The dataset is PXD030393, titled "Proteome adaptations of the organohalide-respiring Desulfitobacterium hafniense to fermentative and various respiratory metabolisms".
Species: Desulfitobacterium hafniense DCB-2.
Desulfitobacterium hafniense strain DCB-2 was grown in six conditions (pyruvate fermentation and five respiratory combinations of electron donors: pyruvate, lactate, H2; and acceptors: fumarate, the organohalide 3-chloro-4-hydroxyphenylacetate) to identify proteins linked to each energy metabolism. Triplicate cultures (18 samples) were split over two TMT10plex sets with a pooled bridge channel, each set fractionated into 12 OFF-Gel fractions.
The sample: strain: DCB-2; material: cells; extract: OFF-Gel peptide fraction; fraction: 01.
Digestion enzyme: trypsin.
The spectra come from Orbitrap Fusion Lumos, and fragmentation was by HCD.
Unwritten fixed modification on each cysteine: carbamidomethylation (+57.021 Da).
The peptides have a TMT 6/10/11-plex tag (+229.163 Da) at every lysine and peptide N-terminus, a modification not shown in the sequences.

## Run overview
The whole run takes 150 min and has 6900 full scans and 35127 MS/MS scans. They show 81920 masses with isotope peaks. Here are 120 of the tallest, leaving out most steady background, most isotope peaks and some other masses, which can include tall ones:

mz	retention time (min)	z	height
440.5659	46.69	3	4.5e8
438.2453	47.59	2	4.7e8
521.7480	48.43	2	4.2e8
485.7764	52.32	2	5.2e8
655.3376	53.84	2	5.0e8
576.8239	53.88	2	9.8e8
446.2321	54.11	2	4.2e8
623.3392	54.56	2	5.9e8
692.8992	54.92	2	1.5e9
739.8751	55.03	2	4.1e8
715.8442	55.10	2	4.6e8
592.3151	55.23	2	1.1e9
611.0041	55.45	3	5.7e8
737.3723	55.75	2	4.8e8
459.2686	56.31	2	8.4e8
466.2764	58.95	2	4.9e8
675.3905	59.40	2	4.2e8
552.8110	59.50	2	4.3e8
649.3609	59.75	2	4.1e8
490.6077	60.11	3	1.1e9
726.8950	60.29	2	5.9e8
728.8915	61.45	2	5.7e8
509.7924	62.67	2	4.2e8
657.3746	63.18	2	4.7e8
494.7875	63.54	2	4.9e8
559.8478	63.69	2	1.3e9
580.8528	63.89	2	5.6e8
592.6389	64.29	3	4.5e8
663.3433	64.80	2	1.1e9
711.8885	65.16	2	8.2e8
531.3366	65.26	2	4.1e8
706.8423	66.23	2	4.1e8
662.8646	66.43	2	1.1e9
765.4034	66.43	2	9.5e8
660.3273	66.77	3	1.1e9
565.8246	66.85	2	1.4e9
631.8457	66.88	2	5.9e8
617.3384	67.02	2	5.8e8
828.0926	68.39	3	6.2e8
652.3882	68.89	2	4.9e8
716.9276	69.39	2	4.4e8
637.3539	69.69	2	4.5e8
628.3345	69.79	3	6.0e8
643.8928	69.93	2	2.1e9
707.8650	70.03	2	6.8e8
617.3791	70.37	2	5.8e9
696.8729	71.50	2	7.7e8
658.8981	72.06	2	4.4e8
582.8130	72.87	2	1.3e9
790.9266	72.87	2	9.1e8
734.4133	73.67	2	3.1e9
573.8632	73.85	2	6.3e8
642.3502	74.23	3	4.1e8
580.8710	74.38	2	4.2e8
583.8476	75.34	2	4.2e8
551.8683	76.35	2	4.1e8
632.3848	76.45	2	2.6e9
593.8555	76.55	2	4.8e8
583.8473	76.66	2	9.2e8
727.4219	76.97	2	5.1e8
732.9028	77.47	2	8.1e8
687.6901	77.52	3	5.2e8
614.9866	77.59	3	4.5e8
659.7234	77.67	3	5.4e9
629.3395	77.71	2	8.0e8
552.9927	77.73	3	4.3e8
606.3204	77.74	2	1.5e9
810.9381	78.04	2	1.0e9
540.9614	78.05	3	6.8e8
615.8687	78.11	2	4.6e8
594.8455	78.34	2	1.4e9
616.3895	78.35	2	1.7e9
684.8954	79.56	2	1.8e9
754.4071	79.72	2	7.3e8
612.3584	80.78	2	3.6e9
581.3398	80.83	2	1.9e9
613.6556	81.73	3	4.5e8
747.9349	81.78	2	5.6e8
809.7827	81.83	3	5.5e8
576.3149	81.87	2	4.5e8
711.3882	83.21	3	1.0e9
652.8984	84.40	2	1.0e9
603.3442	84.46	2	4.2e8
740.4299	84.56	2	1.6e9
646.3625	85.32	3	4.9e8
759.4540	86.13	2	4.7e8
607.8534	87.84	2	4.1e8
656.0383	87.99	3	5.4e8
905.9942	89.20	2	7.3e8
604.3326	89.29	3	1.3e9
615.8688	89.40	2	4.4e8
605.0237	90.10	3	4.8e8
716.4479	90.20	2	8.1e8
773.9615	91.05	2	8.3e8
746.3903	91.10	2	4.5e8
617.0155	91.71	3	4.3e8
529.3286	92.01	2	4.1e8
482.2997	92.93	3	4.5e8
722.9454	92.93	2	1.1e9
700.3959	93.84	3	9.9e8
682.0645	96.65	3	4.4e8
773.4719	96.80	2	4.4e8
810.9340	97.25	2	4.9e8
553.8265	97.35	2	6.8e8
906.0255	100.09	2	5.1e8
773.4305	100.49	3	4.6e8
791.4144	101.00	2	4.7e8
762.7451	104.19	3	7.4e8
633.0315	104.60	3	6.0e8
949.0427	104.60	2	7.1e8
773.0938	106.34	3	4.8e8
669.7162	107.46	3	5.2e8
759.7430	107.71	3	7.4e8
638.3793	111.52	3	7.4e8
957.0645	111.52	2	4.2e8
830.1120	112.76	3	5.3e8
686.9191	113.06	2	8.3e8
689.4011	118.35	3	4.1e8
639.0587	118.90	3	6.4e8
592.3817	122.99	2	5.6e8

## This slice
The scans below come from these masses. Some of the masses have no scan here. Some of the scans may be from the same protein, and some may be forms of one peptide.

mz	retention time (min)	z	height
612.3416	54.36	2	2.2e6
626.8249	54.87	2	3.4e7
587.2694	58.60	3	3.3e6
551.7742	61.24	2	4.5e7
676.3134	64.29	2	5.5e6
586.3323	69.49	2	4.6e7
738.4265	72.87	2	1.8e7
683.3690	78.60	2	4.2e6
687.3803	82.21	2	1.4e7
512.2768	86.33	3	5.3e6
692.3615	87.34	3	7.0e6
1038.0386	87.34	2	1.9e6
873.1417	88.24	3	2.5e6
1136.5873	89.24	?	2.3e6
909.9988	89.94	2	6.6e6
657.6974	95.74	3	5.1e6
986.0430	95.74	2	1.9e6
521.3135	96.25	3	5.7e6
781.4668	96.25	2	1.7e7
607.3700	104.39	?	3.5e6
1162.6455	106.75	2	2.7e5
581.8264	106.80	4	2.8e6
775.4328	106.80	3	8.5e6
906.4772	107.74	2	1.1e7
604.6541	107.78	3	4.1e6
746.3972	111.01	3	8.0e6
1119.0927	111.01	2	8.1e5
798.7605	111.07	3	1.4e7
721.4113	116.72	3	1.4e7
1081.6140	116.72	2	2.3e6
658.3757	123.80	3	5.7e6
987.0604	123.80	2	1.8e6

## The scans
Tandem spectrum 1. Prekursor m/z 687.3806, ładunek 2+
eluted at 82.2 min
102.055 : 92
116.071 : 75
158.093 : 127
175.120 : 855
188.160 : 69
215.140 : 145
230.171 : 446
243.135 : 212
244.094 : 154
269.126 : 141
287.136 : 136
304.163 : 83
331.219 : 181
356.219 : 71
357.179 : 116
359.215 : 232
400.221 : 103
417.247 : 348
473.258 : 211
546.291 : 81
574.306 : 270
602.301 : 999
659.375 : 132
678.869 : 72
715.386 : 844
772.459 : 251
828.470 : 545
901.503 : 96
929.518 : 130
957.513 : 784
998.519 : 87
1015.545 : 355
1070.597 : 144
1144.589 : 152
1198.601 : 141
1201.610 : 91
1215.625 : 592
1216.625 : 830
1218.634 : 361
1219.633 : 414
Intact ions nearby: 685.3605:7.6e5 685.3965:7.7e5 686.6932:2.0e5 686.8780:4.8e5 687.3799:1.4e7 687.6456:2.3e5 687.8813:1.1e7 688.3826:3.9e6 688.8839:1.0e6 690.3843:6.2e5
Peaks accounted for:
602.30: b3
175.12: y1
715.39: b4
957.51: b6
828.47: b5
230.17: cleaved tag
1015.55: y8
417.25: y3
574.31: a3
772.46: y6
359.22: b1
243.14: int. EI
473.26: b2
331.22: a1
244.09: int. NE
215.14: int. EI-CO
1070.60: b7
287.14: y2-NH3
659.38: y5
929.52: a6
158.09: y1-NH3
357.18: int. NEI
400.22: y3-NH3
901.50: y7
102.06: imm E
998.52: y8-NH3
304.16: y2
546.29: y4
678.87: p-NH3^2
356.22: int. EIL
Likeliest peptide: ENEILELER
Certainty: almost certain
Source protein: Lon protease (lon, B8FVH1)

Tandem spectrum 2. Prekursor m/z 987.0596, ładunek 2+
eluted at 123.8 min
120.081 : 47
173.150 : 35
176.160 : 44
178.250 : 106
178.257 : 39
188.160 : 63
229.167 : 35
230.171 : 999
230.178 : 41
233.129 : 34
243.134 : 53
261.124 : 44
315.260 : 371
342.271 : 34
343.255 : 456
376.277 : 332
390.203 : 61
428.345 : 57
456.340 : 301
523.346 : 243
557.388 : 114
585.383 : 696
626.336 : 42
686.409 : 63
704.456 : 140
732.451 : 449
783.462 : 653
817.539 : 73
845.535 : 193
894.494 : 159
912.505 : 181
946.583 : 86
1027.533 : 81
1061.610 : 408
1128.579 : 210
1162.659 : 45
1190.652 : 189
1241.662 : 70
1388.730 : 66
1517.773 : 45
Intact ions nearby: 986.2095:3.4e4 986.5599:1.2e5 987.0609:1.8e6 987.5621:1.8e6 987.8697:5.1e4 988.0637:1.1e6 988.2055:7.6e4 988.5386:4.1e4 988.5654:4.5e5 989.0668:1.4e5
Peaks accounted for:
230.17: cleaved tag
585.38: b3
783.46: y4
343.26: b1
732.45: b4
1061.61: b7
315.26: a1
376.28: y1
456.34: b2
523.35: y2
1128.58: y7
845.54: b5
1190.65: b8
912.51: y5
894.49: y5-H2O
704.46: a4
557.39: a3
946.58: b6
1027.53: y6
817.54: a5
1241.66: y8
1388.73: y9
686.41: y3
390.20: int. LEF
428.35: a2
243.13: int. LE
120.08: imm F
1517.77: y10
1162.66: a8
261.12: int. PY
233.13: int. PY-CO
Likeliest peptide: ILEFITDEPYFK
Certainty: almost certain
Source protein: Lon protease (lon, B8FVH1)

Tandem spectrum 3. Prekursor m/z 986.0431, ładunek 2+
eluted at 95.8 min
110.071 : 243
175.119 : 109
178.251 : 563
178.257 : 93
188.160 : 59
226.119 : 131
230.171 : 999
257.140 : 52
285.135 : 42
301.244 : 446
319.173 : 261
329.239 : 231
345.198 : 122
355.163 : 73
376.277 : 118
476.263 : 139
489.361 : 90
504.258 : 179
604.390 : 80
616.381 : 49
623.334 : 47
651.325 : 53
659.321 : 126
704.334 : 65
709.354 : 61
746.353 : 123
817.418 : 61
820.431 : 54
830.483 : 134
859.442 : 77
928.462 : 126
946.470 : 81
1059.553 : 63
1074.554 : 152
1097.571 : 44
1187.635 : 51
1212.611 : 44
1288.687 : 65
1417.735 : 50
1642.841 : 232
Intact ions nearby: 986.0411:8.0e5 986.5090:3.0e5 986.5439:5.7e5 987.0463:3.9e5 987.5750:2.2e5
Peaks accounted for:
230.17: cleaved tag
301.24: a1
319.17: y3
1642.84: y16
329.24: b1
1074.55: y11
175.12: y1
355.16: int. PQE
704.33: y7
1288.69: y13
817.42: y8
1187.64: y12
1417.74: y14
Likeliest peptide: VPQETLGTVLGVNDSGR
Certainty: almost certain
Source protein: Lon protease (lon, B8FVH1)

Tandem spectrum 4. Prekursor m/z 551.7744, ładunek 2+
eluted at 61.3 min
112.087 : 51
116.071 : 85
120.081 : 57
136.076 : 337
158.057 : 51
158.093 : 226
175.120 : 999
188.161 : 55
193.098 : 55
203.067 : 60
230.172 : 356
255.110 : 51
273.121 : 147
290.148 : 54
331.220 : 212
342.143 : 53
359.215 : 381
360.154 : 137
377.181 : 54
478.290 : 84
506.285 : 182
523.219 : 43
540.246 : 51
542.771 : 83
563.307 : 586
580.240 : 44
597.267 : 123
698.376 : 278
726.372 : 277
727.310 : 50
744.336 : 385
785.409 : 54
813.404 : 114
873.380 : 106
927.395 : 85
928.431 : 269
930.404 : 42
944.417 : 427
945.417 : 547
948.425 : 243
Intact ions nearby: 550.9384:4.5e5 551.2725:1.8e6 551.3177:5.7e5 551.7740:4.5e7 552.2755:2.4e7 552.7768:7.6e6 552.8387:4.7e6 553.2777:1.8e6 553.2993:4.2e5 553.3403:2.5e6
Peaks accounted for:
175.12: y1
563.31: b3
744.34: y6
359.22: b1
230.17: cleaved tag
136.08: imm Y
698.38: a4
726.37: b4
928.43: b6
158.09: y1-NH3
331.22: a1
506.29: b2
273.12: y2-NH3
360.15: y3-NH3
597.27: y5
813.40: b5
478.29: a2
542.77: p-H2O^2
203.07: int. SD
120.08: imm F
785.41: a5
290.15: y2
377.18: y3
540.25: y4
112.09: imm R-NH3
727.31: y6-NH3
580.24: y5-NH3
523.22: y4-NH3
Likeliest peptide: EFGYSDR
Certainty: almost certain
Source protein: GTPase Era (era, B8FUL0)

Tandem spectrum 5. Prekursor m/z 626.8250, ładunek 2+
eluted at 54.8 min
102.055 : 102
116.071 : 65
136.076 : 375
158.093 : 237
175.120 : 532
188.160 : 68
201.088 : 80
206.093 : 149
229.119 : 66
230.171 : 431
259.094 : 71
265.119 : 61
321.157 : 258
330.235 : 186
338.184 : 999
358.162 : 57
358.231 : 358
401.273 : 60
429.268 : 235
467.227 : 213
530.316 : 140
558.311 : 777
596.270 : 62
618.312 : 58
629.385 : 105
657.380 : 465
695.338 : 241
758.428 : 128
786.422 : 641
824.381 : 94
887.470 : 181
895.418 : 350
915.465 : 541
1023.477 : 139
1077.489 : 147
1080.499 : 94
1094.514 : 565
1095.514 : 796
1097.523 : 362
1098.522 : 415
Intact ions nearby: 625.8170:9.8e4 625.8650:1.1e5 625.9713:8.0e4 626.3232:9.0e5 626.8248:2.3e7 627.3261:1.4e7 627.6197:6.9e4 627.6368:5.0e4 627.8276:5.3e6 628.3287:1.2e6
Peaks accounted for:
338.18: y2
558.31: b3
786.42: b5
915.47: b6
175.12: y1
657.38: b4
230.17: cleaved tag
136.08: imm Y
358.23: b1
895.42: y7
321.16: y2-NH3
695.34: y5
158.09: y1-NH3
429.27: b2
467.23: y3
330.24: a1
887.47: a6
530.32: a3
758.43: a5
629.39: a4
102.06: imm E
824.38: y6
201.09: int. AE
259.09: int. EE
229.12: int. EV
596.27: y4
401.27: a2
618.31: p-NH3^2
358.16: int. EVE
Likeliest peptide: QAEVEEYR
Certainty: almost certain
Source protein: Lon protease (lon, B8FVH1)

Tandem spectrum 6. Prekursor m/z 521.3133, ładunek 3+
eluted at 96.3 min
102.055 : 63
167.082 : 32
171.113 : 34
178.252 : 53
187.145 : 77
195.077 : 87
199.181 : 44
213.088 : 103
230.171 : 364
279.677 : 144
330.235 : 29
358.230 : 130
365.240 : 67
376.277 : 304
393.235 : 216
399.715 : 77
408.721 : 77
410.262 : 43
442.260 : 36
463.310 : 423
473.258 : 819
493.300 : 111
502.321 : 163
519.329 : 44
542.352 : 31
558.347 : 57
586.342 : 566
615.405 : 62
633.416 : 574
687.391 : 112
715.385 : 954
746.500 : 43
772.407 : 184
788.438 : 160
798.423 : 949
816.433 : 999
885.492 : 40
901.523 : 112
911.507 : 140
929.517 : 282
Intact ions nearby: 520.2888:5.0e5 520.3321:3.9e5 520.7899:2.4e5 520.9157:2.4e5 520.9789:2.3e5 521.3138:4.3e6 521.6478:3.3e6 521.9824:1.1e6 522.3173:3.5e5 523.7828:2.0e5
Peaks accounted for:
816.43: b5
715.39: b4
798.42: b5-H2O
473.26: b2
633.42: y4
586.34: b3
463.31: y2
230.17: cleaved tag
376.28: y1
929.52: b6
502.32: y3-H2O
788.44: a5
911.51: b6-H2O
358.23: b1
687.39: a4
901.52: a6
365.24: y5-NH3^2
102.06: imm E
615.41: y4-H2O
558.35: a3
746.50: y5
171.11: int. LG
330.24: a1
Likeliest peptide: QDIETLLGSK
Certainty: almost certain
Source protein: GTPase Era (era, B8FUL0)

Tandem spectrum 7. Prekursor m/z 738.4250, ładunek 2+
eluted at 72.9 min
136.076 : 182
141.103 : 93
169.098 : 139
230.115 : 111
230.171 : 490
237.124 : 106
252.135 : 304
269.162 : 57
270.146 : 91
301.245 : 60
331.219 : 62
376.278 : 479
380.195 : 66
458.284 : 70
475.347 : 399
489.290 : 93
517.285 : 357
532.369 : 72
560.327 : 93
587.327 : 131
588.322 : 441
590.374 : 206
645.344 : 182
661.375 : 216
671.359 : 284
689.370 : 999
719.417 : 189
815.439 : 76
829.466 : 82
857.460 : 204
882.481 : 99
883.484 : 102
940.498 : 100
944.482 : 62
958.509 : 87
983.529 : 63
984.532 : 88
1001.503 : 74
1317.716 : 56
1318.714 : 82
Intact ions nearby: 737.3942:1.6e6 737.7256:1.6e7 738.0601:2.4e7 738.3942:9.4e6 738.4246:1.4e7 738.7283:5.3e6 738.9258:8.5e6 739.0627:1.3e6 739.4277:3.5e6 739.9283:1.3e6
Peaks accounted for:
230.17: cleaved tag
376.28: y1
475.35: y2
587.33: b3
815.44: b5
1001.50: b7
532.37: y3
458.28: b2
944.48: b6
301.25: a1
Likeliest peptide: VEEVEEGVK
Certainty: almost certain
Source protein: Lon protease (lon, B8FVH1)
Likely interfering peptide: TGEATPATQAATYEDVK [z=3] - b3 517.29, b4 588.32, y3 590.37, b5 689.37, y4 719.42, b7 857.46, y5 882.48, b8 958.51, y6 983.53

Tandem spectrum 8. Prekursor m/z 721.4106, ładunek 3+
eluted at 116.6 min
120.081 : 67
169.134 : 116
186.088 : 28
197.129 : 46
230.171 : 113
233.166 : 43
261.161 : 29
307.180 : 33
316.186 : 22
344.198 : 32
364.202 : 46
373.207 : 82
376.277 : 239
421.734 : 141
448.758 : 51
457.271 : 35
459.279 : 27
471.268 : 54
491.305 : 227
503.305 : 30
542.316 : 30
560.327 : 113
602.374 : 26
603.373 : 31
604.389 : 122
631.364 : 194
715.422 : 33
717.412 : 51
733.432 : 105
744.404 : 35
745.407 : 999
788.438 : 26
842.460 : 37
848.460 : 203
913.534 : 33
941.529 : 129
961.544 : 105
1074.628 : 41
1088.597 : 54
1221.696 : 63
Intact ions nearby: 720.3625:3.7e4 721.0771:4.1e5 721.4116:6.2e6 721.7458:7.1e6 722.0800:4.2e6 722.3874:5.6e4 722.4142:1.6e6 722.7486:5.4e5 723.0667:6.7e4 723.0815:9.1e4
Peaks accounted for:
745.41: b6
376.28: y1
491.31: y2
848.46: y5
631.36: b5
941.53: b8
604.39: y3
169.13: int. PV-CO
230.17: cleaved tag
560.33: b4
961.54: y6
733.43: y4
120.08: imm F
1221.70: y8
1088.60: b9
717.41: a6
197.13: int. PV
233.17: int. FL-CO
1074.63: y7
842.46: b7
715.42: y4-H2O
913.53: a8
344.20: int. PVF
603.37: a5
542.32: b4-H2O
261.16: int. FL
186.09: int. AN
459.28: b3
Likeliest peptide: TAGTANPVFLLDEIDK
Certainty: almost certain
Source protein: Lon protease (lon, B8FVH1)

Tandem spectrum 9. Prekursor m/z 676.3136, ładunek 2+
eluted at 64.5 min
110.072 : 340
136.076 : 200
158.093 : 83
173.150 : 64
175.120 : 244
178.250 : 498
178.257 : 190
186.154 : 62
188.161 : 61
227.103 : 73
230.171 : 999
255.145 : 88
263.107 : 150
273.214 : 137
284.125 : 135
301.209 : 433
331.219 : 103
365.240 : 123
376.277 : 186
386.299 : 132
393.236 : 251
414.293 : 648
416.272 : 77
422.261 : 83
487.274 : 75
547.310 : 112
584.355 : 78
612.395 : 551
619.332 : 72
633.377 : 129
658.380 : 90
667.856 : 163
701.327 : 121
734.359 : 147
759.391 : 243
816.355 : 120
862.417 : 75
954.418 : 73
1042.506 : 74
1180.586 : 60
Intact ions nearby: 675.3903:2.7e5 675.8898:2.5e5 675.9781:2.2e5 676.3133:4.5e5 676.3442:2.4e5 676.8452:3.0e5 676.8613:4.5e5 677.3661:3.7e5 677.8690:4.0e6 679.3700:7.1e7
Peaks accounted for: no ion series assigned
Likeliest peptide: unknown
Some peaks fit a peptide that may have been co-isolated: YPEDQPNHDFSYER [z=3] - y1 175.12, b3 619.33, y5 701.33, b4 734.36, y6 816.36, b5 862.42

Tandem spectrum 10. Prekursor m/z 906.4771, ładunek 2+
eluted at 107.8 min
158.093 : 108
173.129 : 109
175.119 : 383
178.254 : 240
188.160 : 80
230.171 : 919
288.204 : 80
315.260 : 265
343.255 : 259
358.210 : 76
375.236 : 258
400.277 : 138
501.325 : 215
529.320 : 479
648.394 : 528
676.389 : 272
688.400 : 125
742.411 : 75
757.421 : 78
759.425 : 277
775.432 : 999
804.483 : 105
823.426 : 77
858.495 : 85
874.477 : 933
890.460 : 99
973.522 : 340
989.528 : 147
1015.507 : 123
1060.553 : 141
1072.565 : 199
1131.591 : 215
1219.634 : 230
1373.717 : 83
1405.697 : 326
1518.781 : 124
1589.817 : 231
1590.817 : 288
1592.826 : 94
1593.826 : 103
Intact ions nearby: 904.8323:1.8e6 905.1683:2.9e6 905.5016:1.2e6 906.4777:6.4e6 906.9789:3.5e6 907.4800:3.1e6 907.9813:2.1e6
Peaks accounted for:
775.43: y7
874.48: p-CH4SO^2
230.17: cleaved tag
648.39: a4
529.32: b3
175.12: y1
973.52: b7-CH4SO
1405.70: y13-CH4SO
759.43: b5-CH4SO
676.39: b4
315.26: a1
343.26: b1
375.24: y3
1219.63: y11-CH4SO
501.33: a3
1131.59: b9-CH4SO
1072.57: y10-CH4SO
989.53: y9
1060.55: b8-CH4SO
400.28: b2
688.40: y6
158.09: y1-NH3
890.46: y8
858.50: b6-CH4SO
1373.72: b11-CH4SO
288.20: y2
757.42: y7-H2O
823.43: b5
358.21: y3-NH3
Likeliest peptide: LGEFM[Oxidation]VDSALESLR
Certainty: almost certain
Source protein: GTPase Era (era, B8FUL0)

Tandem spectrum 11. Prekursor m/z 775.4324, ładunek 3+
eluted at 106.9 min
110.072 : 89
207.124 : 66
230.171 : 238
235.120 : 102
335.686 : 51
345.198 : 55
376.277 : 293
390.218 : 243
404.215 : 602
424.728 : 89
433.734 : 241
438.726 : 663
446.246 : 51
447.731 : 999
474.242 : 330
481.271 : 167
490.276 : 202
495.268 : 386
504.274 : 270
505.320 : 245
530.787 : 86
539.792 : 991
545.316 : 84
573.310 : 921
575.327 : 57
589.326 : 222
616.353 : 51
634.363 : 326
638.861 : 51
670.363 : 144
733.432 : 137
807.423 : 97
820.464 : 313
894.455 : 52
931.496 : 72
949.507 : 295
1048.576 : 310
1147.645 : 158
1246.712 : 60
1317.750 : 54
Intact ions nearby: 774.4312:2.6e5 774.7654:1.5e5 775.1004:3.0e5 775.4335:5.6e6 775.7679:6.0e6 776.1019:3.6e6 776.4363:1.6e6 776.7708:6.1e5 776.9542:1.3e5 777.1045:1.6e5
Peaks accounted for:
447.73: b6^2
539.79: b8^2
573.31: b3
438.73: b6-H2O^2
404.22: b5^2
495.27: b7-H2O^2
474.24: b2
634.36: y3
820.46: y5
1048.58: y7
949.51: y6
376.28: y1
504.27: b7^2
505.32: y2
230.17: cleaved tag
589.33: b9^2
1147.65: y8
670.36: b4
733.43: y4
235.12: int. PH
807.42: b5
110.07: imm H
530.79: b8-H2O^2
545.32: a3
931.50: y6-H2O
207.12: int. PH-CO
1246.71: y9
345.20: b1
1317.75: y10
894.46: b6
616.35: y3-H2O
446.25: a2
638.86: b10^2
Likeliest peptide: DEVPHSIAVVVESVEEK
Certainty: almost certain
Source protein: GTPase Era (era, B8FUL0)

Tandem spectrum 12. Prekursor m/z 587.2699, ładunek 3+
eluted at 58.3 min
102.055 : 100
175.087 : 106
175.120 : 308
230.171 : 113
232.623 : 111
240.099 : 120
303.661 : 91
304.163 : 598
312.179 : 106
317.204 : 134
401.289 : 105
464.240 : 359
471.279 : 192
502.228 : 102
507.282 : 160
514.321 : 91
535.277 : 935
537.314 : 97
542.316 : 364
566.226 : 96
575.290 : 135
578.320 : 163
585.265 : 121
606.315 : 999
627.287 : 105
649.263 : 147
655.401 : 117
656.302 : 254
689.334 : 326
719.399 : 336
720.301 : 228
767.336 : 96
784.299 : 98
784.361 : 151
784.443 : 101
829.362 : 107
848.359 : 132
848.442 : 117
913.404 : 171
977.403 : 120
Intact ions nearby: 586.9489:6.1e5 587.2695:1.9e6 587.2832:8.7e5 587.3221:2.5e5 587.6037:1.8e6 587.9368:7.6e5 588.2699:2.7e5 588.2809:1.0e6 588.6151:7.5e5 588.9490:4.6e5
Peaks accounted for:
606.32: b4
535.28: b3
304.16: y2
542.32: b4-CH4SO
464.24: b2
719.40: b5
175.12: y1
471.28: b3-CH4SO
578.32: a4
507.28: a3
317.20: b1
848.44: b6
655.40: b5-CH4SO
230.17: cleaved tag
784.44: b6-CH4SO
102.06: imm E
784.30: y6
Likeliest peptide: SM[Oxidation]AAIEQAMM[Dioxidation]DER
Certainty: about even
Alternatives: SM[Oxidation]AAIEQAM[Dioxidation]MDER (about even)
The fragments leave the site open.
Source protein: Lon protease (lon, B8FVH1)

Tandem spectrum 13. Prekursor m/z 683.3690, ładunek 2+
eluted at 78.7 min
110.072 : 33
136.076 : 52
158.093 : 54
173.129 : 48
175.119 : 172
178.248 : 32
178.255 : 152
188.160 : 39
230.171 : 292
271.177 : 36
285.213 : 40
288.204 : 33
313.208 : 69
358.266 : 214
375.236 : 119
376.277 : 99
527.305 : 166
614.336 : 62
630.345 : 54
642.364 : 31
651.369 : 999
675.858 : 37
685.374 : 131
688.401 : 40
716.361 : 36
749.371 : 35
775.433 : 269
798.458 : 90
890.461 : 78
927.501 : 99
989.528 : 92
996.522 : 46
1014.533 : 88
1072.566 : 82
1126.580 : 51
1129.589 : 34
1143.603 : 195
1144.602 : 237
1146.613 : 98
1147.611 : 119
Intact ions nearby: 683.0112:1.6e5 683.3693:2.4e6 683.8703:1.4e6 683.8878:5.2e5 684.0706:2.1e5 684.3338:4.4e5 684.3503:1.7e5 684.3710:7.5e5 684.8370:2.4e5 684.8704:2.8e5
Against scan 10, this peptide measures about 446.22 Da lighter. Recurring here: scan 10's y1, y2, y3, y6, y7, y8 and y9.
Peaks accounted for:
651.37: p-CH4SO^2
230.17: cleaved tag
775.43: y7
175.12: y1
527.31: b3-CH4SO
685.37: b5-CH4SO
375.24: y3
927.50: b7-CH4SO
989.53: y9
798.46: b6-CH4SO
1014.53: b8-CH4SO
890.46: y8
614.34: b4-CH4SO
158.09: y1-NH3
688.40: y6
271.18: y2-NH3
749.37: b5
288.20: y2
Likeliest peptide: M[Oxidation]VDSALESLR
Certainty: almost certain
Source protein: GTPase Era (era, B8FUL0)

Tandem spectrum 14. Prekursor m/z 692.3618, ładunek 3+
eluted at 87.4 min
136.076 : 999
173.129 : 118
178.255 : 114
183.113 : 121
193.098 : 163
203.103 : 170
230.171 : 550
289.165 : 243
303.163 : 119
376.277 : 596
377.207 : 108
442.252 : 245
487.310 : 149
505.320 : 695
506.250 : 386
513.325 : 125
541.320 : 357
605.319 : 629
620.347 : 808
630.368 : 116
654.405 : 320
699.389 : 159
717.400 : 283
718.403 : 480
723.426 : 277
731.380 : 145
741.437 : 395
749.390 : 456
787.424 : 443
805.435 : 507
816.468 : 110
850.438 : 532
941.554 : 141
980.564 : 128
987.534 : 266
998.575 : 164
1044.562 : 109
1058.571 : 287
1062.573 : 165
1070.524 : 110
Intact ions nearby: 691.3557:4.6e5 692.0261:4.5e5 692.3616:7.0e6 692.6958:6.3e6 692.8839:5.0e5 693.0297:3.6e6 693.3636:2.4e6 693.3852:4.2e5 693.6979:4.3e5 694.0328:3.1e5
Peaks accounted for:
136.08: imm Y
620.35: y3
505.32: y2
605.32: b3
376.28: y1
230.17: cleaved tag
850.44: y5
805.44: b5
718.40: b4
749.39: y4
787.42: b5-H2O
741.44: b5-CH4SO
506.25: b2
541.32: b3-CH4SO
654.41: b4-CH4SO
987.53: b7-H2O
442.25: b2-CH4SO
1062.57: b8
998.58: b8-CH4SO
487.31: y2-H2O
731.38: y4-H2O
941.55: b7-CH4SO
1070.52: y7
1044.56: b8-H2O
377.21: b1
Likeliest peptide: M[Oxidation]EVISLSGYTEDEK
Certainty: almost certain
Source protein: Lon protease (lon, B8FVH1)

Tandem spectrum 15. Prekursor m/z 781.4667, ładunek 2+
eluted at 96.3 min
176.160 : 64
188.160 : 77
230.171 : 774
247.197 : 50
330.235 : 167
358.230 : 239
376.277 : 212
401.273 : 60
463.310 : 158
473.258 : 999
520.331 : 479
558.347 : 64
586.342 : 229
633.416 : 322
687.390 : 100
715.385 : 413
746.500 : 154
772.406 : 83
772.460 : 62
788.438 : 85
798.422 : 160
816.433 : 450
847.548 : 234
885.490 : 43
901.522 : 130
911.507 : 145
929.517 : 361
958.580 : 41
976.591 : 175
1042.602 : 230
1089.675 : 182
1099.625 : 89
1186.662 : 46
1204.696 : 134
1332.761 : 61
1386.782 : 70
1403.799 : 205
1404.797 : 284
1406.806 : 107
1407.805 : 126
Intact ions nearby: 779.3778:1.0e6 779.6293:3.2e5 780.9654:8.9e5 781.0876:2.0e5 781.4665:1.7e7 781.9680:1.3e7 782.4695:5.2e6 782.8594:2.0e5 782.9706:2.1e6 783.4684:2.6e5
Same neutral mass as scan 6, in a different charge state and at about the same time. Shared peaks include scan 6's b3, b4, b5, b6, y1, y2, y4 and y5.
Peaks accounted for:
473.26: b2
230.17: cleaved tag
520.33: y3
816.43: b5
715.39: b4
929.52: b6
633.42: y4
358.23: b1
847.55: y6
1042.60: b7
586.34: b3
376.28: y1
1089.68: y8
976.59: y7
330.24: a1
798.42: b5-H2O
463.31: y2
746.50: y5
911.51: b6-H2O
1204.70: y9
901.52: a6
687.39: a4
1099.63: b8
788.44: a5
558.35: a3
772.46: p-H2O^2
1186.66: b9
958.58: y7-H2O
Likeliest peptide: QDIETLLGSK
Certainty: almost certain
Source protein: GTPase Era (era, B8FUL0)

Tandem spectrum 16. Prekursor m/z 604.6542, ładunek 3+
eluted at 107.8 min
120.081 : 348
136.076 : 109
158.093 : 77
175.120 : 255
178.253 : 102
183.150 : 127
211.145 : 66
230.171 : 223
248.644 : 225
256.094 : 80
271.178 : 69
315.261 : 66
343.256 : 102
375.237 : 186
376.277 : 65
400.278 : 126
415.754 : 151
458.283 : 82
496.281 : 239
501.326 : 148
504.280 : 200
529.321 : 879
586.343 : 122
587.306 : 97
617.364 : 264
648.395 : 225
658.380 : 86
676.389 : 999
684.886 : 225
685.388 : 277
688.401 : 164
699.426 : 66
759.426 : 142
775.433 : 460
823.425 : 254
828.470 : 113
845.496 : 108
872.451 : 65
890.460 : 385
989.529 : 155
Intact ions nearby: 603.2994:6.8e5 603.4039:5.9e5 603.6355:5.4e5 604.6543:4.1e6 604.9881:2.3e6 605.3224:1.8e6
Same neutral mass as scan 10, in a different charge state and at about the same time. The peaks in common include that scan's b4, b5, y1, y3, y6, y7, y8 and y9.
Peaks accounted for:
676.39: b4
529.32: b3
775.43: y7
890.46: y8
120.08: imm F
617.36: y5
175.12: y1
823.43: b5
648.40: a4
230.17: cleaved tag
504.28: y4
375.24: y3
688.40: y6
989.53: y9
501.33: a3
759.43: b5-CH4SO
400.28: b2
343.26: b1
658.38: b4-H2O
158.09: y1-NH3
271.18: y2-NH3
315.26: a1
872.45: y8-H2O
Likeliest peptide: LGEFM[Oxidation]VDSALESLR
Certainty: almost certain
Source protein: GTPase Era (era, B8FUL0)

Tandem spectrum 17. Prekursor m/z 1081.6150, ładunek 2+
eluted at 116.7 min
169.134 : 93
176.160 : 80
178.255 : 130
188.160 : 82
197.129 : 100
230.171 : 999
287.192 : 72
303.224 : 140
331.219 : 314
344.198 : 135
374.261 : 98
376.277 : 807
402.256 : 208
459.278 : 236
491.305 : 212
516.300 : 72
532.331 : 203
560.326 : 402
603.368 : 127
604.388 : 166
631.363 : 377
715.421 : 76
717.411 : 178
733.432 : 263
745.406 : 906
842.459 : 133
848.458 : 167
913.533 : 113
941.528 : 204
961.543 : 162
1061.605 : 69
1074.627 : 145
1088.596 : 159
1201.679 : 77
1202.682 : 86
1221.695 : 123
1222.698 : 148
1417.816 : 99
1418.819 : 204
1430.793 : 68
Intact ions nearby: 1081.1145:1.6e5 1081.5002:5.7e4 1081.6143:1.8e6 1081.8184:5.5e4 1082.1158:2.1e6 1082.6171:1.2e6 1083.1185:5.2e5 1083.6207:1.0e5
The same neutral mass as scan 8, in a different charge state and at about the same time. The peaks in common include scan 8's y1, y2, y3, y4, y5, y6, y7 and y8.
Peaks accounted for:
230.17: cleaved tag
745.41: b6
376.28: y1
560.33: b4
631.36: b5
331.22: b1
733.43: y4
459.28: b3
491.31: y2
402.26: b2
941.53: b8
532.33: a4
717.41: a6
848.46: y5
604.39: y3
961.54: y6
1088.60: b9
1222.70: y8 13C
1074.63: y7
303.22: a1
344.20: int. PVF
842.46: b7
603.37: a5
1221.70: y8
913.53: a8
197.13: int. PV
1417.82: y10
374.26: a2
169.13: int. PV-CO
1202.68: b10 13C
1201.68: b10
715.42: y4-H2O
Likeliest peptide: TAGTANPVFLLDEIDK
Certainty: almost certain
Source protein: Lon protease (lon, B8FVH1)

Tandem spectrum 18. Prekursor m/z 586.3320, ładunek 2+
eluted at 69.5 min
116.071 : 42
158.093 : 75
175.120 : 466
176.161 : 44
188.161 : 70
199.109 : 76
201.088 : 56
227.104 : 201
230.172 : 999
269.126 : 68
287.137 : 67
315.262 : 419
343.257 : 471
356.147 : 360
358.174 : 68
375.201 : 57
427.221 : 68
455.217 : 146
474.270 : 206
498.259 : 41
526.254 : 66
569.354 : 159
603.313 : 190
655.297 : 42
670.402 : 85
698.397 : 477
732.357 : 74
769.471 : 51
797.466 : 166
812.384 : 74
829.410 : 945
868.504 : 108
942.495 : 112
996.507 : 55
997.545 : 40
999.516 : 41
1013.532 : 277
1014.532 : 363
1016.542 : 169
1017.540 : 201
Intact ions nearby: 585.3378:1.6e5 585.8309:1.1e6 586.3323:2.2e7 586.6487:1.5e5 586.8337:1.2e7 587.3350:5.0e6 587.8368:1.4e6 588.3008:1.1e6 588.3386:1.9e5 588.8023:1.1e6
Peaks accounted for:
230.17: cleaved tag
829.41: y7
698.40: b4
343.26: b1
175.12: y1
315.26: a1
356.15: int. PEE
474.27: y4
227.10: int. PE
603.31: y5
797.47: b5
569.35: b3
455.22: int. PEEV
868.50: b6
670.40: a4
199.11: int. PE-CO
158.09: y1-NH3
812.38: y7-NH3
732.36: y6
358.17: y3-NH3
287.14: y2-NH3
526.25: int. PEEVA
375.20: y3
201.09: int. AE
769.47: a5
655.30: int. PEEVAE
997.55: b7
Likeliest peptide: LPEEVAER
Certainty: almost certain
Source protein: Lon protease (lon, B8FVH1)

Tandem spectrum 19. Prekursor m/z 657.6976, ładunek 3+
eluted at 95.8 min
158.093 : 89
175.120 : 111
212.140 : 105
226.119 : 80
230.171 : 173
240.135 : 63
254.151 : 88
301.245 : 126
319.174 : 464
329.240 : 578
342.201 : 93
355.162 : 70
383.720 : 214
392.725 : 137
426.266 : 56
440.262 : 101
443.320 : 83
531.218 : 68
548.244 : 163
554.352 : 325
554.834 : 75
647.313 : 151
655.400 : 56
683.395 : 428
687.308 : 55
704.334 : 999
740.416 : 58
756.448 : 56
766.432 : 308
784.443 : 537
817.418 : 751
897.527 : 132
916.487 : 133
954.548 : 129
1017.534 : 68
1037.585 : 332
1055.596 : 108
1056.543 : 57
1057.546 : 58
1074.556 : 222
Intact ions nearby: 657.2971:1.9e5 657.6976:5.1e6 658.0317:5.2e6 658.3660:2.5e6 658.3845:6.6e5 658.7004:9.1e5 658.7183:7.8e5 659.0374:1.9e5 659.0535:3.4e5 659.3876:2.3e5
The same neutral mass as scan 3, at another charge and at about the same time. Shared peaks include scan 3's b1, y1, y3, y7, y8 and y11.
Peaks accounted for:
704.33: y7
817.42: y8
329.24: b1
784.44: b5
319.17: y3
683.40: b4
1037.59: b8-H2O
554.35: b3
766.43: b5-H2O
1074.56: y11
230.17: cleaved tag
548.24: y5
647.31: y6
916.49: y9
897.53: b6
954.55: b7
301.25: a1
175.12: y1
1055.60: b8
158.09: y1-NH3
226.12: int. PQ
355.16: int. PQE
1017.53: y10
531.22: y5-NH3
1057.55: y11-H2O 13C
1056.54: y11-H2O
756.45: a5
655.40: a4
687.31: y7-NH3
Likeliest peptide: VPQETLGTVLGVNDSGR
Certainty: almost certain
Source protein: Lon protease (lon, B8FVH1)

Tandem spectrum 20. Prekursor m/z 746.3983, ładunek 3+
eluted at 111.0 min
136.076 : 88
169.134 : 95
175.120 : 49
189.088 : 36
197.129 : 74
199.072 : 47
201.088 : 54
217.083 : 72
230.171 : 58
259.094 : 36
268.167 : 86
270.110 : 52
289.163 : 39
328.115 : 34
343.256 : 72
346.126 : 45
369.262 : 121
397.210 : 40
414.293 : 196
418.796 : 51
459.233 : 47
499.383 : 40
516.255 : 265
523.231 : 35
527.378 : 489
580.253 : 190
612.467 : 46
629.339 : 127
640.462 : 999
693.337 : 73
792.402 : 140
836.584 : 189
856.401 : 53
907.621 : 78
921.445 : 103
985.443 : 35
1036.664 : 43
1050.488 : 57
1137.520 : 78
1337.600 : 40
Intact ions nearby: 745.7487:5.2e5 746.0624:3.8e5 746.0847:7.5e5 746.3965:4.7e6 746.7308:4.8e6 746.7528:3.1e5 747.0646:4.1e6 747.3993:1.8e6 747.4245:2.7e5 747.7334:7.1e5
Peaks accounted for:
640.46: b4
527.38: b3
516.26: y5-CH4SO
414.29: b2
580.25: y5
836.58: b6
792.40: y7-CH4SO
629.34: y6-CH4SO
921.45: y8-CH4SO
169.13: int. PV-CO
136.08: imm Y
268.17: int. PVA
1137.52: y10-CH4SO
907.62: b7
197.13: int. PV
693.34: y6
217.08: int. ES
343.26: b1
230.17: cleaved tag
1050.49: y9-CH4SO
201.09: int. AE
856.40: y7
175.12: y1
199.07: int. ES-H2O
459.23: y4-CH4SO
612.47: a4
346.13: int. ESE
1036.66: b8
1337.60: y12-CH4SO
397.21: int. PVAE
499.38: a3
289.16: y2
259.09: int. EE
189.09: int. ES-CO
523.23: y4
985.44: y8
328.12: int. ESE-H2O
Likeliest peptide: IALLPVAESEEYLGSM[Oxidation]NR
Certainty: almost certain
Source protein: Lon protease (lon, B8FVH1)

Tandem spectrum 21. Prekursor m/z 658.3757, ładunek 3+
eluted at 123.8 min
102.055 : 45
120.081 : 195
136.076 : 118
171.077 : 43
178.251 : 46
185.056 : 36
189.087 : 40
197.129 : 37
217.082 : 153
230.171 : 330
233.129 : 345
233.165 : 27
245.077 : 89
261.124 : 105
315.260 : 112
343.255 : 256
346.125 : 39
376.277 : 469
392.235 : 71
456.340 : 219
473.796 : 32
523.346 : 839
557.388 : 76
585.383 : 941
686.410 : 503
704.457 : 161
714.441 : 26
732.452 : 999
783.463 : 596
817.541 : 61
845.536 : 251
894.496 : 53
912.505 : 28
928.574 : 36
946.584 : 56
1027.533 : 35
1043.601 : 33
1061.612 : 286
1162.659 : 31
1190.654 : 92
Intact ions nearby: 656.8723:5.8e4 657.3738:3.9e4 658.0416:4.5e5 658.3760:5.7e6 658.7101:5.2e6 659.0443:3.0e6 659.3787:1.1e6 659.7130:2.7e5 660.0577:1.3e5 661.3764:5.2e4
Same neutral mass as scan 2, at another charge and at about the same time. Recurring here: that scan's b7, b8, y1, y2, y3, y4, y5 and y6.
Peaks accounted for:
732.45: b4
585.38: b3
523.35: y2
783.46: y4
686.41: y3
376.28: y1
233.13: int. PY-CO
230.17: cleaved tag
1061.61: b7
343.26: b1
845.54: b5
456.34: b2
120.08: imm F
704.46: a4
217.08: int. TD
136.08: imm Y
315.26: a1
261.12: int. PY
1190.65: b8
245.08: int. DE
557.39: a3
392.24: y4^2
817.54: a5
946.58: b6
894.50: y5-H2O
102.06: imm E
189.09: int. TD-CO
346.13: int. TDE
928.57: b6-H2O
1027.53: y6
1043.60: b7-H2O
1162.66: a8
912.51: y5
714.44: b4-H2O
Likeliest peptide: ILEFITDEPYFK
Certainty: almost certain
Source protein: Lon protease (lon, B8FVH1)

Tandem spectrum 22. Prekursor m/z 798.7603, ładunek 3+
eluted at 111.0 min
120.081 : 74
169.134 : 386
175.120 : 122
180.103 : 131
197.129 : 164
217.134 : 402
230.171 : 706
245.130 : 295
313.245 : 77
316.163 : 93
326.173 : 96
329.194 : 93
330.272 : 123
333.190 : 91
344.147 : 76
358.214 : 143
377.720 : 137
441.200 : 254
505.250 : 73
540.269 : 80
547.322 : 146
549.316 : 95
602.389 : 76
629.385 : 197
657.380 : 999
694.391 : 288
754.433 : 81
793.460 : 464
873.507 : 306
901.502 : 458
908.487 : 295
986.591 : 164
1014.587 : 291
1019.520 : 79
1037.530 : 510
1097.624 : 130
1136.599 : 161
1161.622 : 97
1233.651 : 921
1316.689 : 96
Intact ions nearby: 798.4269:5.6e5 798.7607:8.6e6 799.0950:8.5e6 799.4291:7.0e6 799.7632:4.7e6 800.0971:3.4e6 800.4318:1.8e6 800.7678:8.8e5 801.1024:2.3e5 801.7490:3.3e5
Peaks accounted for: no ion series assigned
Likeliest peptide: none found

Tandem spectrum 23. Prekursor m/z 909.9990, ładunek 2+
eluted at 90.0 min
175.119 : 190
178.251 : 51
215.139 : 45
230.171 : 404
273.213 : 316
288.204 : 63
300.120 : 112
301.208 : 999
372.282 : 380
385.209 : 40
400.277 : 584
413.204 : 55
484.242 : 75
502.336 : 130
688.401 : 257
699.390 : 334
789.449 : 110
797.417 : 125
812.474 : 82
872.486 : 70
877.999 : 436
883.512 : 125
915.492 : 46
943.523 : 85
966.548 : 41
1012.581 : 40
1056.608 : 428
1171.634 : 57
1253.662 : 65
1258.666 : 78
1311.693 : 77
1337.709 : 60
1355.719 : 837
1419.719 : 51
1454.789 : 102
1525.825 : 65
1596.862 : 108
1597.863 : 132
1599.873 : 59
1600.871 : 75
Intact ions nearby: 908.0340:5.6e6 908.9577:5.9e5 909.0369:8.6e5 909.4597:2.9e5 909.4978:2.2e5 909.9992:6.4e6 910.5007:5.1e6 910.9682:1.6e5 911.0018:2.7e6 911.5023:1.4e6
Peaks accounted for:
301.21: b1
1355.72: y13-CH4SO
400.28: b2
878.00: p-CH4SO^2
1056.61: y10-CH4SO
230.17: cleaved tag
372.28: a2
699.39: b5
273.21: a1
688.40: y6
175.12: y1
502.34: y4
883.51: b7
300.12: int. PSD
789.45: y7
1454.79: y14-CH4SO
943.52: y9-CH4SO
812.47: b6
1258.67: y12-CH4SO
484.24: int. PSDLA
872.49: y8-CH4SO
1253.66: b11-CH4SO
288.20: y2
1171.63: y11-CH4SO
413.20: int. PSDL
1419.72: y13
215.14: int. IT
966.55: b8-CH4SO
Likeliest peptide: AVPSDLAM[Oxidation]TGEITLR
Certainty: almost certain
Source protein: Lon protease (lon, B8FVH1)

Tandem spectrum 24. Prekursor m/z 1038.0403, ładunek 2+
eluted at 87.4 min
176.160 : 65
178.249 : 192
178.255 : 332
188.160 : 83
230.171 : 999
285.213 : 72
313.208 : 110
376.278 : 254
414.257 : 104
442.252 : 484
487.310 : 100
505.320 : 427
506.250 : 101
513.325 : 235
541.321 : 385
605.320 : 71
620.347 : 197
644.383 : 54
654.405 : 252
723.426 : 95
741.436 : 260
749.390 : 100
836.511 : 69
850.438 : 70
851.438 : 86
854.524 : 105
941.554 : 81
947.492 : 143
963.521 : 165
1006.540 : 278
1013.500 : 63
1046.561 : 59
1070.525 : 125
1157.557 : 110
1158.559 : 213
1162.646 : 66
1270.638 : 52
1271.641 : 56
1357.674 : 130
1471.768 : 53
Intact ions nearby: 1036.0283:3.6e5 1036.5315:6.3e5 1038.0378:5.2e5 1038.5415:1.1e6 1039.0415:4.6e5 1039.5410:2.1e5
Same neutral mass as scan 14, at another charge and at about the same time. Shared peaks include that scan's b2, b3, y1, y2, y3, y4, y5 and y7.
Peaks accounted for:
230.17: cleaved tag
442.25: b2-CH4SO
505.32: y2
541.32: b3-CH4SO
741.44: b5-CH4SO
376.28: y1
654.41: b4-CH4SO
620.35: y3
1357.67: y10
1070.53: y7
1157.56: y8
854.52: b6-CH4SO
506.25: b2
749.39: y4
487.31: y2-H2O
941.55: b7-CH4SO
605.32: b3
850.44: y5
1013.50: y6
1271.64: y9 13C
1270.64: y9
Likeliest peptide: M[Oxidation]EVISLSGYTEDEK
Certainty: almost certain
Source protein: Lon protease (lon, B8FVH1)

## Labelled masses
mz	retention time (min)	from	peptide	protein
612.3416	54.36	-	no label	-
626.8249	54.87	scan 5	QAEVEEYR	lon
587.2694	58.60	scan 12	SM[Oxidation]AAIEQAMM[Dioxidation]DER (site uncertain)	lon
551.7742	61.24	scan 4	EFGYSDR	era
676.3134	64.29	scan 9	no label	-
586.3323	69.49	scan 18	LPEEVAER	lon
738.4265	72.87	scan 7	VEEVEEGVK	lon
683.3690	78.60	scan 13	M[Oxidation]VDSALESLR	era
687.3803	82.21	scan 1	ENEILELER	lon
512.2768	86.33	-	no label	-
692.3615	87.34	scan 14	M[Oxidation]EVISLSGYTEDEK	lon
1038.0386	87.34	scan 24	M[Oxidation]EVISLSGYTEDEK	lon
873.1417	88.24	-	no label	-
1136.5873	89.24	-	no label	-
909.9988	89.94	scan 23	AVPSDLAM[Oxidation]TGEITLR	lon
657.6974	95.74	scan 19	VPQETLGTVLGVNDSGR	lon
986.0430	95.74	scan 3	VPQETLGTVLGVNDSGR	lon
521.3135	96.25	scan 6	QDIETLLGSK	era
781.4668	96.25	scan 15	QDIETLLGSK	era
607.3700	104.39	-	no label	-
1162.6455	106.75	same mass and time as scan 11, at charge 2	DEVPHSIAVVVESVEEK	era
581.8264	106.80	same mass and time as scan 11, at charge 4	DEVPHSIAVVVESVEEK	era
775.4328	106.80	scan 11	DEVPHSIAVVVESVEEK	era
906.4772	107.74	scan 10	LGEFM[Oxidation]VDSALESLR	era
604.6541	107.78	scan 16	LGEFM[Oxidation]VDSALESLR	era
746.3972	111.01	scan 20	IALLPVAESEEYLGSM[Oxidation]NR	lon
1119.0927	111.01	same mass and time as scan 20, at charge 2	IALLPVAESEEYLGSM[Oxidation]NR	lon
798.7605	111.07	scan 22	no label	-
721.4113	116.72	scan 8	TAGTANPVFLLDEIDK	lon
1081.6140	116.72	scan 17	TAGTANPVFLLDEIDK	lon
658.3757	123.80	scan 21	ILEFITDEPYFK	lon
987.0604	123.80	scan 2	ILEFITDEPYFK	lon

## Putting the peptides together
- Scans 1, 2, 3, 5, 7, 8, 12, 14, 17, 18, 19, 20, 21, 23 and 24: 11 peptides of Lon protease (lon, B8FVH1). These scans cover residues 32-44, 96-107, 110-118, 145-161, 200-208, 245-252, 260-267, 409-424, 483-496, 693-707 and 766-783 of its 804 residues.
- Scans 4, 6, 10, 11, 13, 15 and 16: 5 peptides of GTPase Era (era, B8FUL0). These scans cover residues 77-90, 211-227, 265-274 and 296-302 of its 303 residues.